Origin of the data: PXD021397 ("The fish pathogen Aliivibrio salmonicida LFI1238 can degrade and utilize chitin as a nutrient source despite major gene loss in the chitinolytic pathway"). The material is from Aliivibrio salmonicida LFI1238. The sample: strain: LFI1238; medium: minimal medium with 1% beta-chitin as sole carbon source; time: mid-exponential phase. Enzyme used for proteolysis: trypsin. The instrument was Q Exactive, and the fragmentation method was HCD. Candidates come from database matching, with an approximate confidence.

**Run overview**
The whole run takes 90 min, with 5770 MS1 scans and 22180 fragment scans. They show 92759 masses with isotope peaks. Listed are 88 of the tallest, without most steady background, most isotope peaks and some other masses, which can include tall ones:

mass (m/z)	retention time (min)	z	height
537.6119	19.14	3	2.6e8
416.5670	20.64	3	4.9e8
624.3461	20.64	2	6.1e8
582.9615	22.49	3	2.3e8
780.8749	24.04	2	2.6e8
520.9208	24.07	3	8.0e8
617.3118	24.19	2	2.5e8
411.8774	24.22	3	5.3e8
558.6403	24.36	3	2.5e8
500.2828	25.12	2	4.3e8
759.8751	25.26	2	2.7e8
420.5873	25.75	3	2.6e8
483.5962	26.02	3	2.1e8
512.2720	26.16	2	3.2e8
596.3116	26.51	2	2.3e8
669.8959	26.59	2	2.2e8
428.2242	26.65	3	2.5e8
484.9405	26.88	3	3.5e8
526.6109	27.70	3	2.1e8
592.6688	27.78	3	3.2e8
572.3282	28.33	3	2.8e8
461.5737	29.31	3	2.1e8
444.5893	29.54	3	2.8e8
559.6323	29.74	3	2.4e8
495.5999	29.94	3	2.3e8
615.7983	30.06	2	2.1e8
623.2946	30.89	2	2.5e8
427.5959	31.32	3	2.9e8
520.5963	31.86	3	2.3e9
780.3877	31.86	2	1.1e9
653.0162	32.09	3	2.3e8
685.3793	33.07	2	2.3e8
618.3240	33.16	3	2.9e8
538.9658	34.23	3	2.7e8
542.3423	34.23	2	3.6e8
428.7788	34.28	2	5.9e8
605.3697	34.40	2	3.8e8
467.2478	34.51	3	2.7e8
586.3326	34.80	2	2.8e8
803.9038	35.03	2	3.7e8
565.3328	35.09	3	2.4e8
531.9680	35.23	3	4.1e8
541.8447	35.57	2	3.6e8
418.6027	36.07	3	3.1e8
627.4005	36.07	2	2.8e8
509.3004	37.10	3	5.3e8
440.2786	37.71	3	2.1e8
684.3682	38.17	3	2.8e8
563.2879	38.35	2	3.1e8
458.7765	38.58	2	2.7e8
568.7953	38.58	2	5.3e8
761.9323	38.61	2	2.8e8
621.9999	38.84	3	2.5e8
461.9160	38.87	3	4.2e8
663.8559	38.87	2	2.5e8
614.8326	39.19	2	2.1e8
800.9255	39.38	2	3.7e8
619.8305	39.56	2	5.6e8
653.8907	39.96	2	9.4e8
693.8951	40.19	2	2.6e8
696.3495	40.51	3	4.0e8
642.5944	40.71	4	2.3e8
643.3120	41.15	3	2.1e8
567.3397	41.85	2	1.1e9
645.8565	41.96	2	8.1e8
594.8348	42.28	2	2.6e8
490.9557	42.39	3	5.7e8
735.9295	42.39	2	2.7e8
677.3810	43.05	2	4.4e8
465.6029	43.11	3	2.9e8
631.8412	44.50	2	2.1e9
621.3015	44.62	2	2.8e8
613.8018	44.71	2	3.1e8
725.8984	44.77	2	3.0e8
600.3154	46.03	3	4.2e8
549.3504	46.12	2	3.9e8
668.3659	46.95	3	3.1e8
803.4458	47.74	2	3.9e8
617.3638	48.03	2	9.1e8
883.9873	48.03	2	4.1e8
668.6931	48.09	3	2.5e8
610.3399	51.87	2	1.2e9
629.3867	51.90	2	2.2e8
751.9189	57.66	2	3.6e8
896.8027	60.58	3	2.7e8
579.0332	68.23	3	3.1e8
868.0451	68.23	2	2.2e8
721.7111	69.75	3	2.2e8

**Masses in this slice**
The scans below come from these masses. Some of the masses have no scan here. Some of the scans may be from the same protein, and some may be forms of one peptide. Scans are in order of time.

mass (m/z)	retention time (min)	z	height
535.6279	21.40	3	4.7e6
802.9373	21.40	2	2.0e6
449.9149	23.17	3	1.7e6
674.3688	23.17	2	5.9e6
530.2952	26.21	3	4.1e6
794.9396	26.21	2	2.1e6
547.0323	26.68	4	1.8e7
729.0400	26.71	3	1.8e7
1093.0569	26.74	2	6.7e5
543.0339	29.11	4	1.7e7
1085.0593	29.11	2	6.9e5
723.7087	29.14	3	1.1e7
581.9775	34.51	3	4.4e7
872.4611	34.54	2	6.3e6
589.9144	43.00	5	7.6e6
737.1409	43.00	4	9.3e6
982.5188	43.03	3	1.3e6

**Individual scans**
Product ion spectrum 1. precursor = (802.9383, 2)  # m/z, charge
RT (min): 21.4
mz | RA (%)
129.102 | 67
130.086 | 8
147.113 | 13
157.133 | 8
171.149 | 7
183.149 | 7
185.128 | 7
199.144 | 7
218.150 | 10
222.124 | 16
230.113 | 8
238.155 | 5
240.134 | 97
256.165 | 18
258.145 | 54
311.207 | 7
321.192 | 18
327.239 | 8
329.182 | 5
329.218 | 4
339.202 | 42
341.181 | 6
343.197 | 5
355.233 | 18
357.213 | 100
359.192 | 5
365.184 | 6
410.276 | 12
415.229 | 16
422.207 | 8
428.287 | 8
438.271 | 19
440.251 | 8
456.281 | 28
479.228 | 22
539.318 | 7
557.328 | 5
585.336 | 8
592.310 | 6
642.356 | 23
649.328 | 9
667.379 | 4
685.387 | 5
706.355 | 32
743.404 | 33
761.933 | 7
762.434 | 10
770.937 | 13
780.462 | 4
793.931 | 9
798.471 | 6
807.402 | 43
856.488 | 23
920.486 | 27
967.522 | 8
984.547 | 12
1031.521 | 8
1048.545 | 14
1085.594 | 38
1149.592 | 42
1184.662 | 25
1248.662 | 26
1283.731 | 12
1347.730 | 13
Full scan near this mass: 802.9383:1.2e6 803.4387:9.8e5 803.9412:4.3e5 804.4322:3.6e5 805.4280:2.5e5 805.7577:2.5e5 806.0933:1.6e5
Fragment assignments:
147.113 → y1
218.150 → y2
365.184 → y3
422.207 → y4
479.228 → y5
592.310 → y6
649.328 → y7
706.355 → y8
807.402 → y9
920.486 → y10
1048.545 → y11
1149.592 → y12
1248.662 → y13
1347.730 → y14
258.145 → b2
357.213 → b3
456.281 → b4
557.328 → b5
685.387 → b6
798.471 → b7
129.102 → y1-H2O
130.086 → y1-NH3
415.229 → y5-CH4SO
585.336 → y7-CH4SO
642.356 → y8-CH4SO
743.404 → y9-CH4SO
856.488 → y10-CH4SO
984.547 → y11-CH4SO
1031.521 → y11-NH3
1085.594 → y12-CH4SO
1184.662 → y13-CH4SO
1283.731 → y14-CH4SO
240.134 → b2-H2O
339.202 → b3-H2O
438.271 → b4-H2O
539.318 → b5-H2O
667.379 → b6-H2O
780.462 → b7-H2O
329.218 → a3
428.287 → a4
770.937 → precursor-CH4SO^2+
793.931 → precursor-H2O^2+
171.149 → internal-VV-CO
199.144 → internal-VV
230.113 → internal-TQ
327.239 → internal-KVV
329.182 → internal-VTQ
343.197 → internal-TQL
Ranked matches:
- EKVVTQLTGGLGGM[Oxidation]AK | confident, 99%
Protein: Dihydrolipoyl dehydrogenase (lpdA, B6ELF5)

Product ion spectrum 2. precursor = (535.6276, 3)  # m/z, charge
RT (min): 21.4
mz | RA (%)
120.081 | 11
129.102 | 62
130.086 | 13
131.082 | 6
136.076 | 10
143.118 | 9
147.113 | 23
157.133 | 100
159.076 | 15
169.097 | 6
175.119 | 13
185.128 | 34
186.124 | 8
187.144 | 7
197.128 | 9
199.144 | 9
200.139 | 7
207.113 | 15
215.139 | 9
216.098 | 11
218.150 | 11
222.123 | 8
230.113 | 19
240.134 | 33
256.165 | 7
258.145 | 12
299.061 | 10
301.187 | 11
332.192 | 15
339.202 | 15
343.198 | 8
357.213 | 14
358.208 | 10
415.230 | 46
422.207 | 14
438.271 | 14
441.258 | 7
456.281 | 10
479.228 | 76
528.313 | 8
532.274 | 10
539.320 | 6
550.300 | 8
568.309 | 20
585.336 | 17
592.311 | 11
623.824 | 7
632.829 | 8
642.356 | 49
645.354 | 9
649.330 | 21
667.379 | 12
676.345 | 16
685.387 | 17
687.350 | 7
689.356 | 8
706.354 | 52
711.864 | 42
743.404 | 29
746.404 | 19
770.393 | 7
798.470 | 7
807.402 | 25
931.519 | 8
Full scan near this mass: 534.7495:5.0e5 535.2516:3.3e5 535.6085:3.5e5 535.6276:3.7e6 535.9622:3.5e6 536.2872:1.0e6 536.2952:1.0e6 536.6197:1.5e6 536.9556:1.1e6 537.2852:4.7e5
The same neutral mass as scan 1, at another charge and at about the same time. Recurring here: that scan's y1, y2, y4, y5, y6, y7, y8 and y9.
Fragment assignments:
147.113 → y1
218.150 → y2
422.207 → y4
479.228 → y5
592.311 → y6
649.330 → y7
706.354 → y8
807.402 → y9
258.145 → b2
357.213 → b3
456.281 → b4
685.387 → b6
343.198 → b6^2+
798.470 → b7
129.102 → y1-H2O
130.086 → y1-NH3
200.139 → y2-H2O
301.187 → y3-CH4SO
358.208 → y4-CH4SO
415.230 → y5-CH4SO
528.313 → y6-CH4SO
585.336 → y7-CH4SO
642.356 → y8-CH4SO
743.404 → y9-CH4SO
240.134 → b2-H2O
339.202 → b3-H2O
438.271 → b4-H2O
539.320 → b5-H2O
667.379 → b6-H2O
441.258 → b8-H2O^2+
216.098 → internal-TGG
Ranked matches:
- EKVVTQLTGGLGGM[Oxidation]AK | confident, 99%
Protein: Dihydrolipoyl dehydrogenase (lpdA, B6ELF5)

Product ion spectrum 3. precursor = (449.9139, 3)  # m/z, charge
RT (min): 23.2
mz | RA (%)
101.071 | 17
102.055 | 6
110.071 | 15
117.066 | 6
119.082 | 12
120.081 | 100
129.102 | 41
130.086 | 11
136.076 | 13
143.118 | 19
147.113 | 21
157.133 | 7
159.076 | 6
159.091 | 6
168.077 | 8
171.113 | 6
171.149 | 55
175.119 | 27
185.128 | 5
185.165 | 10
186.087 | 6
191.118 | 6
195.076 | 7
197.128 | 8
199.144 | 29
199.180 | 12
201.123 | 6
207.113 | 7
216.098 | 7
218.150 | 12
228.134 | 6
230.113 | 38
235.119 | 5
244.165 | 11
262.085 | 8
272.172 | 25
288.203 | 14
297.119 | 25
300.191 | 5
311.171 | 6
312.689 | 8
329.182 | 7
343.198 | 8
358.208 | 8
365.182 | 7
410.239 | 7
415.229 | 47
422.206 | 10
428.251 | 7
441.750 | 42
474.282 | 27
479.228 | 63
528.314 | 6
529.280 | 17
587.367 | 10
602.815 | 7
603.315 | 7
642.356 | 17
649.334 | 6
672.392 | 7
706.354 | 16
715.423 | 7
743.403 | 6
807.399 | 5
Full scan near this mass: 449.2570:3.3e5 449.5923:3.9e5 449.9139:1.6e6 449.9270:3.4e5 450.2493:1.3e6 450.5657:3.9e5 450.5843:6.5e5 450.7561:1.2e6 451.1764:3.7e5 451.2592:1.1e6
Compared with scan 2, the neutral mass is about 257.14 Da lighter. Shared peaks include scan 2's y1, y2, y4, y5, y7, y8 and y9. Shifted by that mass: scan 2's b4 to 199.144 (b2 here), b6 to 428.251 (b4 here).
Fragment assignments:
147.113 → y1
218.150 → y2
365.182 → y3
422.206 → y4
479.228 → y5
649.334 → y7
706.354 → y8
807.399 → y9
199.144 → b2
300.191 → b3
428.251 → b4
129.102 → y1-H2O
130.086 → y1-NH3
201.123 → y2-NH3
358.208 → y4-CH4SO
415.229 → y5-CH4SO
528.314 → y6-CH4SO
642.356 → y8-CH4SO
743.403 → y9-CH4SO
410.239 → b4-H2O
171.149 → a2
216.098 → internal-TGG
228.134 → internal-GGL
262.085 → internal-GGM[Oxidation]
311.171 → internal-VTQ-H2O
329.182 → internal-VTQ
343.198 → internal-TQL
101.071 → immonium Q
Ranked matches:
- VVTQLTGGLGGM[Oxidation]AK | confident, 99%
Protein: Dihydrolipoyl dehydrogenase (lpdA, B6ELF5)

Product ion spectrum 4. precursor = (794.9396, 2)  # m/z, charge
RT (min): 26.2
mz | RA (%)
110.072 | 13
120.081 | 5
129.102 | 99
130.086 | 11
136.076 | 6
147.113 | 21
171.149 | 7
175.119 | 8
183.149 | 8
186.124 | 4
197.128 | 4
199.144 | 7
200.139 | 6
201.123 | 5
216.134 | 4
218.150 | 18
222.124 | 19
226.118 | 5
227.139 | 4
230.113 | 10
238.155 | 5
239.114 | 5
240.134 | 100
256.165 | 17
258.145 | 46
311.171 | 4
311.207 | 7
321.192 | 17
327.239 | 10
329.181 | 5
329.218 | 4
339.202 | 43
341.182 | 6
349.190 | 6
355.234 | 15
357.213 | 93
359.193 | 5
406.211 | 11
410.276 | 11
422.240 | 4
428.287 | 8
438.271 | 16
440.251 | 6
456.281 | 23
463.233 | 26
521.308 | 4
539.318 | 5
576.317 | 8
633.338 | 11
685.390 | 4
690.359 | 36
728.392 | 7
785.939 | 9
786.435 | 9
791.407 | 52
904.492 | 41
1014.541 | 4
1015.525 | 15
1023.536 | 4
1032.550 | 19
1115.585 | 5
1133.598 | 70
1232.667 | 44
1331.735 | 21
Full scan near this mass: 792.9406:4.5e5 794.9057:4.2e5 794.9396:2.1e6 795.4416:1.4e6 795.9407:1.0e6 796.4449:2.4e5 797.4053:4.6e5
Relative to scan 2, this peptide measures about 16.00 Da lighter. The peaks in common include scan 2's b2, b3, b4, b6, y1 and y2. Moved by the same mass: that scan's y4 to 406.211, y5 to 463.233, y6 to 576.317, y7 to 633.338, y8 to 690.359.
Fragment assignments:
147.113 → y1
218.150 → y2
349.190 → y3
406.211 → y4
463.233 → y5
576.317 → y6
633.338 → y7
690.359 → y8
791.407 → y9
904.492 → y10
1032.550 → y11
1133.598 → y12
1232.667 → y13
1331.735 → y14
258.145 → b2
357.213 → b3
456.281 → b4
685.390 → b6
129.102 → y1-H2O
130.086 → y1-NH3
200.139 → y2-H2O
201.123 → y2-NH3
1014.541 → y11-H2O
1015.525 → y11-NH3
1115.585 → y12-H2O
240.134 → b2-H2O
339.202 → b3-H2O
438.271 → b4-H2O
539.318 → b5-H2O
329.218 → a3
428.287 → a4
785.939 → precursor-H2O^2+
171.149 → internal-VV-CO
199.144 → internal-VV
230.113 → internal-TQ
311.171 → internal-VTQ-H2O
327.239 → internal-KVV
329.181 → internal-VTQ
786.435 → precursor-H2O^2+ M+1
Ranked matches:
- EKVVTQLTGGLGGMAK | confident, 99%
Protein: Dihydrolipoyl dehydrogenase (lpdA, B6ELF5)

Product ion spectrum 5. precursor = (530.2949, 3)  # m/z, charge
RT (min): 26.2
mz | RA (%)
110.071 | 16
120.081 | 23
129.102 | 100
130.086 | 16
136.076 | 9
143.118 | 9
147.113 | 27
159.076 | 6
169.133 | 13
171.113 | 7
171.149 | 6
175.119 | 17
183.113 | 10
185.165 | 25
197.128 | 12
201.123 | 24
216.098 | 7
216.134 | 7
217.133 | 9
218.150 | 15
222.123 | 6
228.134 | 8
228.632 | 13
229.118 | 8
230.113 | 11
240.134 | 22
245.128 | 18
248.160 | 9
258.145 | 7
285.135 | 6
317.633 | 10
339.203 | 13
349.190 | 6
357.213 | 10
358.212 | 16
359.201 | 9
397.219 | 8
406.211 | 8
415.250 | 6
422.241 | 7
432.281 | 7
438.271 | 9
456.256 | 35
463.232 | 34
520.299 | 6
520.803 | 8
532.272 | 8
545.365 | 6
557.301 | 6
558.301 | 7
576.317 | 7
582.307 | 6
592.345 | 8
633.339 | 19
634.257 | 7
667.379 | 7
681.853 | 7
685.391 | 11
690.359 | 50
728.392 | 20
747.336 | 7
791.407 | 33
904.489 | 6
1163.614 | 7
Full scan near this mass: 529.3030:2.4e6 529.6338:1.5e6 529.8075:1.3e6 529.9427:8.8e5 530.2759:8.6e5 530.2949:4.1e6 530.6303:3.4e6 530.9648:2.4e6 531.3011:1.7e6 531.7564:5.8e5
The same neutral mass as scan 4, in a different charge state and at about the same time. The peaks in common include scan 4's y3, y4, y5, y6, y7, y8, y9 and y10.
Fragment assignments:
147.113 → y1
218.150 → y2
349.190 → y3
406.211 → y4
463.232 → y5
576.317 → y6
633.339 → y7
690.359 → y8
791.407 → y9
904.489 → y10
258.145 → b2
357.213 → b3
685.391 → b6
129.102 → y1-H2O
130.086 → y1-NH3
201.123 → y2-NH3
558.301 → y12-H2O^2+
240.134 → b2-H2O
339.203 → b3-H2O
438.271 → b4-H2O
667.379 → b6-H2O
216.098 → internal-TGG
228.134 → internal-GGL
Ranked matches:
- EKVVTQLTGGLGGMAK | confident, 99%
Protein: Dihydrolipoyl dehydrogenase (lpdA, B6ELF5)

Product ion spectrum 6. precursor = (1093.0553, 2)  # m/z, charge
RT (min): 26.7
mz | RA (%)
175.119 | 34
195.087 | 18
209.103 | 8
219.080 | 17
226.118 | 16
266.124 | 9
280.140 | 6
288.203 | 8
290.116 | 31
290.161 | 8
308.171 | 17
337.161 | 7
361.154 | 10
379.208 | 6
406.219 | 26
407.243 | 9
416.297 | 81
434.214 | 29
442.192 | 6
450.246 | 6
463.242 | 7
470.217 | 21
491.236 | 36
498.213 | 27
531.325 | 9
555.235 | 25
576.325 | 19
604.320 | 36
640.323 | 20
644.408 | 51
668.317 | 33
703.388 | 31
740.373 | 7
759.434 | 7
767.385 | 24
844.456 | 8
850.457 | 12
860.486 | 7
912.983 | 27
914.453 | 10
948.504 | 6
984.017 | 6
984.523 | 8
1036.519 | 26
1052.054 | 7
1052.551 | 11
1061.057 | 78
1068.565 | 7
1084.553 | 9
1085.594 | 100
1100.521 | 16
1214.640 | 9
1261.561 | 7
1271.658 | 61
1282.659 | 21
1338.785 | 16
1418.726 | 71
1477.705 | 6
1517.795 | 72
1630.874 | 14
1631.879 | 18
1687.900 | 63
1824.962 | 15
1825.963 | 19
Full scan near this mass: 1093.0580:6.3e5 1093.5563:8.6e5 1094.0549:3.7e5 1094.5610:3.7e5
Fragment assignments:
175.119 → y1
288.203 → y2
416.297 → y3
531.325 → y4
644.408 → y5
759.434 → y6
860.486 → y7
1085.594 → y9
1214.640 → y10
1271.658 → y11
1418.726 → y12
1517.795 → y13
1630.874 → y14
1687.900 → y15
844.456 → y15^2+
1824.962 → y16
912.983 → y16^2+
948.504 → y17^2+
984.017 → y18^2+
219.080 → b2
290.116 → b3
361.154 → b4
498.213 → b5
555.235 → b6
668.317 → b7
767.385 → b8
914.453 → b9
1100.521 → b11
1068.565 → y9-NH3
226.118 → b3-CH4SO
434.214 → b5-CH4SO
491.236 → b6-CH4SO
604.320 → b7-CH4SO
703.388 → b8-CH4SO
850.457 → b9-CH4SO
1036.519 → b11-CH4SO
1477.705 → b15-CH4SO
470.217 → a5
640.323 → a7
1061.057 → precursor-CH4SO^2+
1084.553 → precursor-NH3^2+
195.087 → internal-HG
209.103 → internal-AH
266.124 → internal-AHG
280.140 → internal-AAH
308.171 → internal-HGI
337.161 → internal-AAHG
379.208 → internal-AHGI
407.243 → internal-HGIV
442.192 → internal-PQTD
984.523 → y18^2+ M+1
1631.879 → y14 M+1
1825.963 → y16 M+1
Ranked matches:
- AM[Oxidation]AAHGIVFGEPQTDIDKIR | confident, 99%
Protein: Dihydrolipoyl dehydrogenase (lpdA, B6ELF5)

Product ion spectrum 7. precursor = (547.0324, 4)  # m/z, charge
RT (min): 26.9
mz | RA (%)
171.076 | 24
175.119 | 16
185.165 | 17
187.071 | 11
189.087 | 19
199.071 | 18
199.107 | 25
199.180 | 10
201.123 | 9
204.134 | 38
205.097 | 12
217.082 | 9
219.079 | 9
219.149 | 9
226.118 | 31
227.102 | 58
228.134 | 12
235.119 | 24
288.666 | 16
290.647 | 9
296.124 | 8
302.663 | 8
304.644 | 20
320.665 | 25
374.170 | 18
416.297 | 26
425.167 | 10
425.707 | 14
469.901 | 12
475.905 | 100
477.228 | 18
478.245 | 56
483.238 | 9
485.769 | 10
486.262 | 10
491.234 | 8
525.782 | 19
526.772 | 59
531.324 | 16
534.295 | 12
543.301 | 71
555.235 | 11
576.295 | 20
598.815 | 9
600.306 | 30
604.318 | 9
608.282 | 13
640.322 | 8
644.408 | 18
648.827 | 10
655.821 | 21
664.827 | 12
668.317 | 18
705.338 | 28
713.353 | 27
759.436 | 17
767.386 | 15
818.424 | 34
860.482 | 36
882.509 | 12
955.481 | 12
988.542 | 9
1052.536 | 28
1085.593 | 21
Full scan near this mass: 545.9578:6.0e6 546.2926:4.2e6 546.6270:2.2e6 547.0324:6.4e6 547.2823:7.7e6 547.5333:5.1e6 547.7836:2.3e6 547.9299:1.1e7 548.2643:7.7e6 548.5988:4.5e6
Same neutral mass as scan 6, in a different charge state and at about the same time. The peaks in common include that scan's b8, y1, y3, y4, y5, y6, y7 and y9.
Fragment assignments:
175.119 → y1
416.297 → y3
531.324 → y4
644.408 → y5
759.436 → y6
860.482 → y7
988.542 → y8
1085.593 → y9
543.301 → y9^2+
219.079 → b2
555.235 → b6
668.317 → b7
767.386 → b8
485.769 → y8-H2O^2+
486.262 → y8-NH3^2+
534.295 → y9-H2O^2+
598.815 → y10-H2O^2+
226.118 → b3-CH4SO
491.234 → b6-CH4SO
604.318 → b7-CH4SO
640.322 → a7
Ranked matches:
- AM[Oxidation]AAHGIVFGEPQTDIDKIR | confident, 99%
Protein: Dihydrolipoyl dehydrogenase (lpdA, B6ELF5)

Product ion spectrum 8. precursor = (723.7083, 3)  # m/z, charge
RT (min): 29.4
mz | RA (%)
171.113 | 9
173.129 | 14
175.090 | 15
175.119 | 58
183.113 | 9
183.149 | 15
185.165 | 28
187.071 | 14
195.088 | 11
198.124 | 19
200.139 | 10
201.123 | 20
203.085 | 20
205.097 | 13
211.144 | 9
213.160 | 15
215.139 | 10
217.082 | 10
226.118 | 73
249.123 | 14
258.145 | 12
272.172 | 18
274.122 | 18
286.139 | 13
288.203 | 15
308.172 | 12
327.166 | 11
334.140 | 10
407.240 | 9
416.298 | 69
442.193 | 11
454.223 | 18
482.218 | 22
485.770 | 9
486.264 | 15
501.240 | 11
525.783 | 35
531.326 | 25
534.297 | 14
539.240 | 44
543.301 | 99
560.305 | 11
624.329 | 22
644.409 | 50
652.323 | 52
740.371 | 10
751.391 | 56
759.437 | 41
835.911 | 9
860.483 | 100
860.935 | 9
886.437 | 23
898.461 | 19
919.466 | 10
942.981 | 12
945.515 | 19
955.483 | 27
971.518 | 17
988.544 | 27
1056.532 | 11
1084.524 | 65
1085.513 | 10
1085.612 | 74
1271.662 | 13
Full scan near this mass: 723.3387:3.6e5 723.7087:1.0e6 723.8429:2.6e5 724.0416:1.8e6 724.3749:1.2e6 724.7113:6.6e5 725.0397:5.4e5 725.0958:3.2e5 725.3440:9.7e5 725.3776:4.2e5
Compared with scan 6, the neutral mass is about 15.99 Da lighter. Recurring here: that scan's y1, y2, y3, y4, y5, y6, y7 and y11. Moved by the same mass: scan 6's b2 to 203.085, b3 to 274.122, b5 to 482.218, b6 to 539.240, b7 to 652.323.
Fragment assignments:
175.119 → y1
288.203 → y2
416.298 → y3
531.326 → y4
644.409 → y5
759.437 → y6
860.483 → y7
988.544 → y8
543.301 → y9^2+
1271.662 → y11
203.085 → b2
274.122 → b3
482.218 → b5
539.240 → b6
652.323 → b7
751.391 → b8
898.461 → b9
955.483 → b10
1084.524 → b11
200.139 → y3-NH3^2+
971.518 → y8-NH3
485.770 → y8-H2O^2+
486.264 → y8-NH3^2+
534.297 → y9-H2O^2+
175.090 → a2
454.223 → a5
624.329 → a7
1056.532 → a11
171.113 → internal-GI
185.165 → internal-IV-CO
187.071 → internal-GE
195.088 → internal-HG
198.124 → internal-PQ-CO
205.097 → internal-FG
213.160 → internal-IV
217.082 → internal-TD
226.118 → internal-PQ
308.172 → internal-HGI
327.166 → internal-PQT
334.140 → internal-FGE
407.240 → internal-HGIV
442.193 → internal-PQTD
Ranked matches:
- AMAAHGIVFGEPQTDIDKIR | confident, 99%
Protein: Dihydrolipoyl dehydrogenase (lpdA, B6ELF5)

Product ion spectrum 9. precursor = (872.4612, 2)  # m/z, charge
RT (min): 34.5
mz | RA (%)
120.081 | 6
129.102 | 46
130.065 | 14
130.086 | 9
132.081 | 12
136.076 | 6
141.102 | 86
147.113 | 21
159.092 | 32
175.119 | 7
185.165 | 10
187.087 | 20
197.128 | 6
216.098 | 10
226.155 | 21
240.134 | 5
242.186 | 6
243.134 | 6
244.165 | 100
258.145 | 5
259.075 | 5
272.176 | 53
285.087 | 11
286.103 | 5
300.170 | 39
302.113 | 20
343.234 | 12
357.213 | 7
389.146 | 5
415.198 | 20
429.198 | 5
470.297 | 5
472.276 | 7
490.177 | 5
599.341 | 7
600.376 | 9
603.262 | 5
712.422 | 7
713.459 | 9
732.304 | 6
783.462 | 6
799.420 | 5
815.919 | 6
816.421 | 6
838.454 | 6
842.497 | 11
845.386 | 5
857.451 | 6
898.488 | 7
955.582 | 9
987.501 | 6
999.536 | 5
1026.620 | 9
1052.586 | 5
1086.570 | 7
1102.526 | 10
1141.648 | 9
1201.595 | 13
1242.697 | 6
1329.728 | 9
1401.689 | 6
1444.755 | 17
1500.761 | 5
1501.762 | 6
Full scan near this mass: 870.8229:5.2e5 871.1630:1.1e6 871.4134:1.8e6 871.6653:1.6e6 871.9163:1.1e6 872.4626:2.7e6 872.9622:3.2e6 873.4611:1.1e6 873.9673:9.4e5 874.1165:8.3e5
Fragment assignments:
147.113 → y1
244.165 → y2
343.234 → y3
472.276 → y4
600.376 → y5
713.459 → y6
842.497 → y7
955.582 → y8
1026.620 → y9
1141.648 → y10
1242.697 → y11
1329.728 → y12
1444.755 → y13
815.919 → y14^2+
300.170 → b2
415.198 → b3
1401.689 → b12
1500.761 → b13
129.102 → y1-H2O
130.086 → y1-NH3
226.155 → y2-H2O
272.176 → a2
197.128 → internal-VP
240.134 → internal-KE-H2O
242.186 → internal-LK
243.134 → internal-LE
258.145 → internal-KE
302.113 → internal-WD
357.213 → internal-KEV
389.146 → internal-WDS
429.198 → internal-DALE
470.297 → internal-LKEV
159.092 → immonium W
816.421 → y14^2+ M+1
1501.762 → b13 M+1
Ranked matches:
- IWDSTDALELKEVPK | confident, 99%
Protein: Dihydrolipoyl dehydrogenase (lpdA, B6ELF5)

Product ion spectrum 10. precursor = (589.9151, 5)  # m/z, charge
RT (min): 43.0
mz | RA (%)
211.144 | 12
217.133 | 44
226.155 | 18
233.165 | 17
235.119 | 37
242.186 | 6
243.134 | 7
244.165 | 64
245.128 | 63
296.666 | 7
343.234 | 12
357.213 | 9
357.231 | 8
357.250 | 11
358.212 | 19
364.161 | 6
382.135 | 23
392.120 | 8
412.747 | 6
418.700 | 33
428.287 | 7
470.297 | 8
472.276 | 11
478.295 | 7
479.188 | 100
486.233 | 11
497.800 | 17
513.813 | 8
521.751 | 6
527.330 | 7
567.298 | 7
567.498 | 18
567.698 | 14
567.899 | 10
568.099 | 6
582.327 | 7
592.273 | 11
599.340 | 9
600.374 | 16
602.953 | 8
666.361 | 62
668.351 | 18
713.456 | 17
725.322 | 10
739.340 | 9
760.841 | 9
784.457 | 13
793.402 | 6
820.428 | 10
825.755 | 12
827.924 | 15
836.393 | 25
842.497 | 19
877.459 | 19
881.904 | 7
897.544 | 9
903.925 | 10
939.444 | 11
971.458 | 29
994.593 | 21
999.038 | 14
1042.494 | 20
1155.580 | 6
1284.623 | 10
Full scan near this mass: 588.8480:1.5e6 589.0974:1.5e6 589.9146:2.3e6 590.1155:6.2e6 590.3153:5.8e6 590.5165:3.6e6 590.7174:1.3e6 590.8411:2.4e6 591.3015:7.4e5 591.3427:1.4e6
Relative to scan 9, this peptide measures about 1201.63 Da heavier. Shared peaks include that scan's y2, y3, y4, y5, y6 and y7.
Fragment assignments:
244.165 → y2
343.234 → y3
472.276 → y4
600.374 → y5
713.456 → y6
357.231 → y6^2+
842.497 → y7
478.295 → y8^2+
513.813 → y9^2+
999.038 → y17^2+
666.361 → y17^3+
793.402 → y20^3+
825.755 → y21^3+
567.298 → y24^5+
211.144 → b2
358.212 → b3
226.155 → y2-H2O
412.747 → y7-H2O^2+
357.213 → internal-KEV
364.161 → internal-PHE
382.135 → internal-HED
470.297 → internal-LKEV
479.188 → internal-PHED
668.351 → internal-PRIWD
567.498 → y24^5+ M+1
567.698 → y24^5+ M+2
567.899 → y24^5+ M+3
Ranked matches:
- LPFIPHEDPRIWDSTDALELKEVPK | confident, 99%
Protein: Dihydrolipoyl dehydrogenase (lpdA, B6ELF5)
Probably mixed in: WPIDQLAPIK/2 at m/z 590.84, with y3 357.250, y4 428.287, y7 784.457, y8 897.544, y9 994.593

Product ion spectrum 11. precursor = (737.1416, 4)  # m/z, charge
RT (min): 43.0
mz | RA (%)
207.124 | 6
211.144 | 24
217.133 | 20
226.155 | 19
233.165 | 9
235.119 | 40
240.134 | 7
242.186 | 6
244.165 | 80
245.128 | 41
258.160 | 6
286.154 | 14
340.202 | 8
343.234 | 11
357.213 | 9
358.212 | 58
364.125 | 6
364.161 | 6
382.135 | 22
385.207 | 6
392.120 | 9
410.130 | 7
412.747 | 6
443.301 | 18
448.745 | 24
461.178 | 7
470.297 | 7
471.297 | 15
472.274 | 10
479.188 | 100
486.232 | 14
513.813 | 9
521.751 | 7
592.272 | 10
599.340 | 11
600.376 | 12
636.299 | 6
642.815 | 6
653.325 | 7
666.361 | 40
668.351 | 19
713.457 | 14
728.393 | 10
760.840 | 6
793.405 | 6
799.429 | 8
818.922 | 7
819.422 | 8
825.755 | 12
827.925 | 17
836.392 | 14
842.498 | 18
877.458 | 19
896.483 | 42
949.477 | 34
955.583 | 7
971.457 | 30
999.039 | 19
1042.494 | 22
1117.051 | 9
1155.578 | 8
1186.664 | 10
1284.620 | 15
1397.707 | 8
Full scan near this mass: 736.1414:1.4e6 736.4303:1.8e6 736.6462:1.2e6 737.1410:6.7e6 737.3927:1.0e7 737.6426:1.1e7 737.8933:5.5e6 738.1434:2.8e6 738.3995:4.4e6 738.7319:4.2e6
Same neutral mass as scan 10, in a different charge state and at about the same time. Shared peaks include scan 10's y5, y6, y7, y9^2+, y17^2+, y17^3+, y20^3+ and y21^3+.
Fragment assignments:
244.165 → y2
343.234 → y3
472.274 → y4
600.376 → y5
713.457 → y6
842.498 → y7
955.583 → y8
513.813 → y9^2+
999.039 → y17^2+
666.361 → y17^3+
793.405 → y20^3+
825.755 → y21^3+
211.144 → b2
358.212 → b3
471.297 → b4
949.477 → b8
1117.051 → b19^2+
226.155 → y2-H2O
412.747 → y7-H2O^2+
340.202 → b3-H2O
443.301 → a4
357.213 → internal-KEV
364.125 → internal-HED-H2O
364.161 → internal-PHE
382.135 → internal-HED
470.297 → internal-LKEV
479.188 → internal-PHED
668.351 → internal-PRIWD
Ranked matches:
- LPFIPHEDPRIWDSTDALELKEVPK | confident, 99%
Protein: Dihydrolipoyl dehydrogenase (lpdA, B6ELF5)

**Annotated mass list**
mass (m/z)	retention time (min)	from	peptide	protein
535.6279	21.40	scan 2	EKVVTQLTGGLGGM[Oxidation]AK	lpdA
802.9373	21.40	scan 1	EKVVTQLTGGLGGM[Oxidation]AK	lpdA
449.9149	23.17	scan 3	VVTQLTGGLGGM[Oxidation]AK	lpdA
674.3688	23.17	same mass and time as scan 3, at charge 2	VVTQLTGGLGGM[Oxidation]AK	lpdA
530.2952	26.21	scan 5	EKVVTQLTGGLGGMAK	lpdA
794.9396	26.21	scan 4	EKVVTQLTGGLGGMAK	lpdA
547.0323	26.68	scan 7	AM[Oxidation]AAHGIVFGEPQTDIDKIR	lpdA
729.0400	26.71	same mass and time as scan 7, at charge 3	AM[Oxidation]AAHGIVFGEPQTDIDKIR	lpdA
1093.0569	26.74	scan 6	AM[Oxidation]AAHGIVFGEPQTDIDKIR	lpdA
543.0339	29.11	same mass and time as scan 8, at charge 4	AMAAHGIVFGEPQTDIDKIR	lpdA
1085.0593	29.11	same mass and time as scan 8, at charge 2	AMAAHGIVFGEPQTDIDKIR	lpdA
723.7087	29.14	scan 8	AMAAHGIVFGEPQTDIDKIR	lpdA
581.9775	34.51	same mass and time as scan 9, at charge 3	IWDSTDALELKEVPK	lpdA
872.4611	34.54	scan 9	IWDSTDALELKEVPK	lpdA
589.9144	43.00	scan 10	LPFIPHEDPRIWDSTDALELKEVPK	lpdA
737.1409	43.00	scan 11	LPFIPHEDPRIWDSTDALELKEVPK	lpdA
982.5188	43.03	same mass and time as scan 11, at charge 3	LPFIPHEDPRIWDSTDALELKEVPK	lpdA

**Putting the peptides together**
- Scans 1, 2, 3, 4, 5, 6, 7, 8, 9, 10 and 11: 5 peptides of Dihydrolipoyl dehydrogenase (lpdA, B6ELF5). These scans cover residues 68-87, 91-106 and 152-176 of its 475 residues.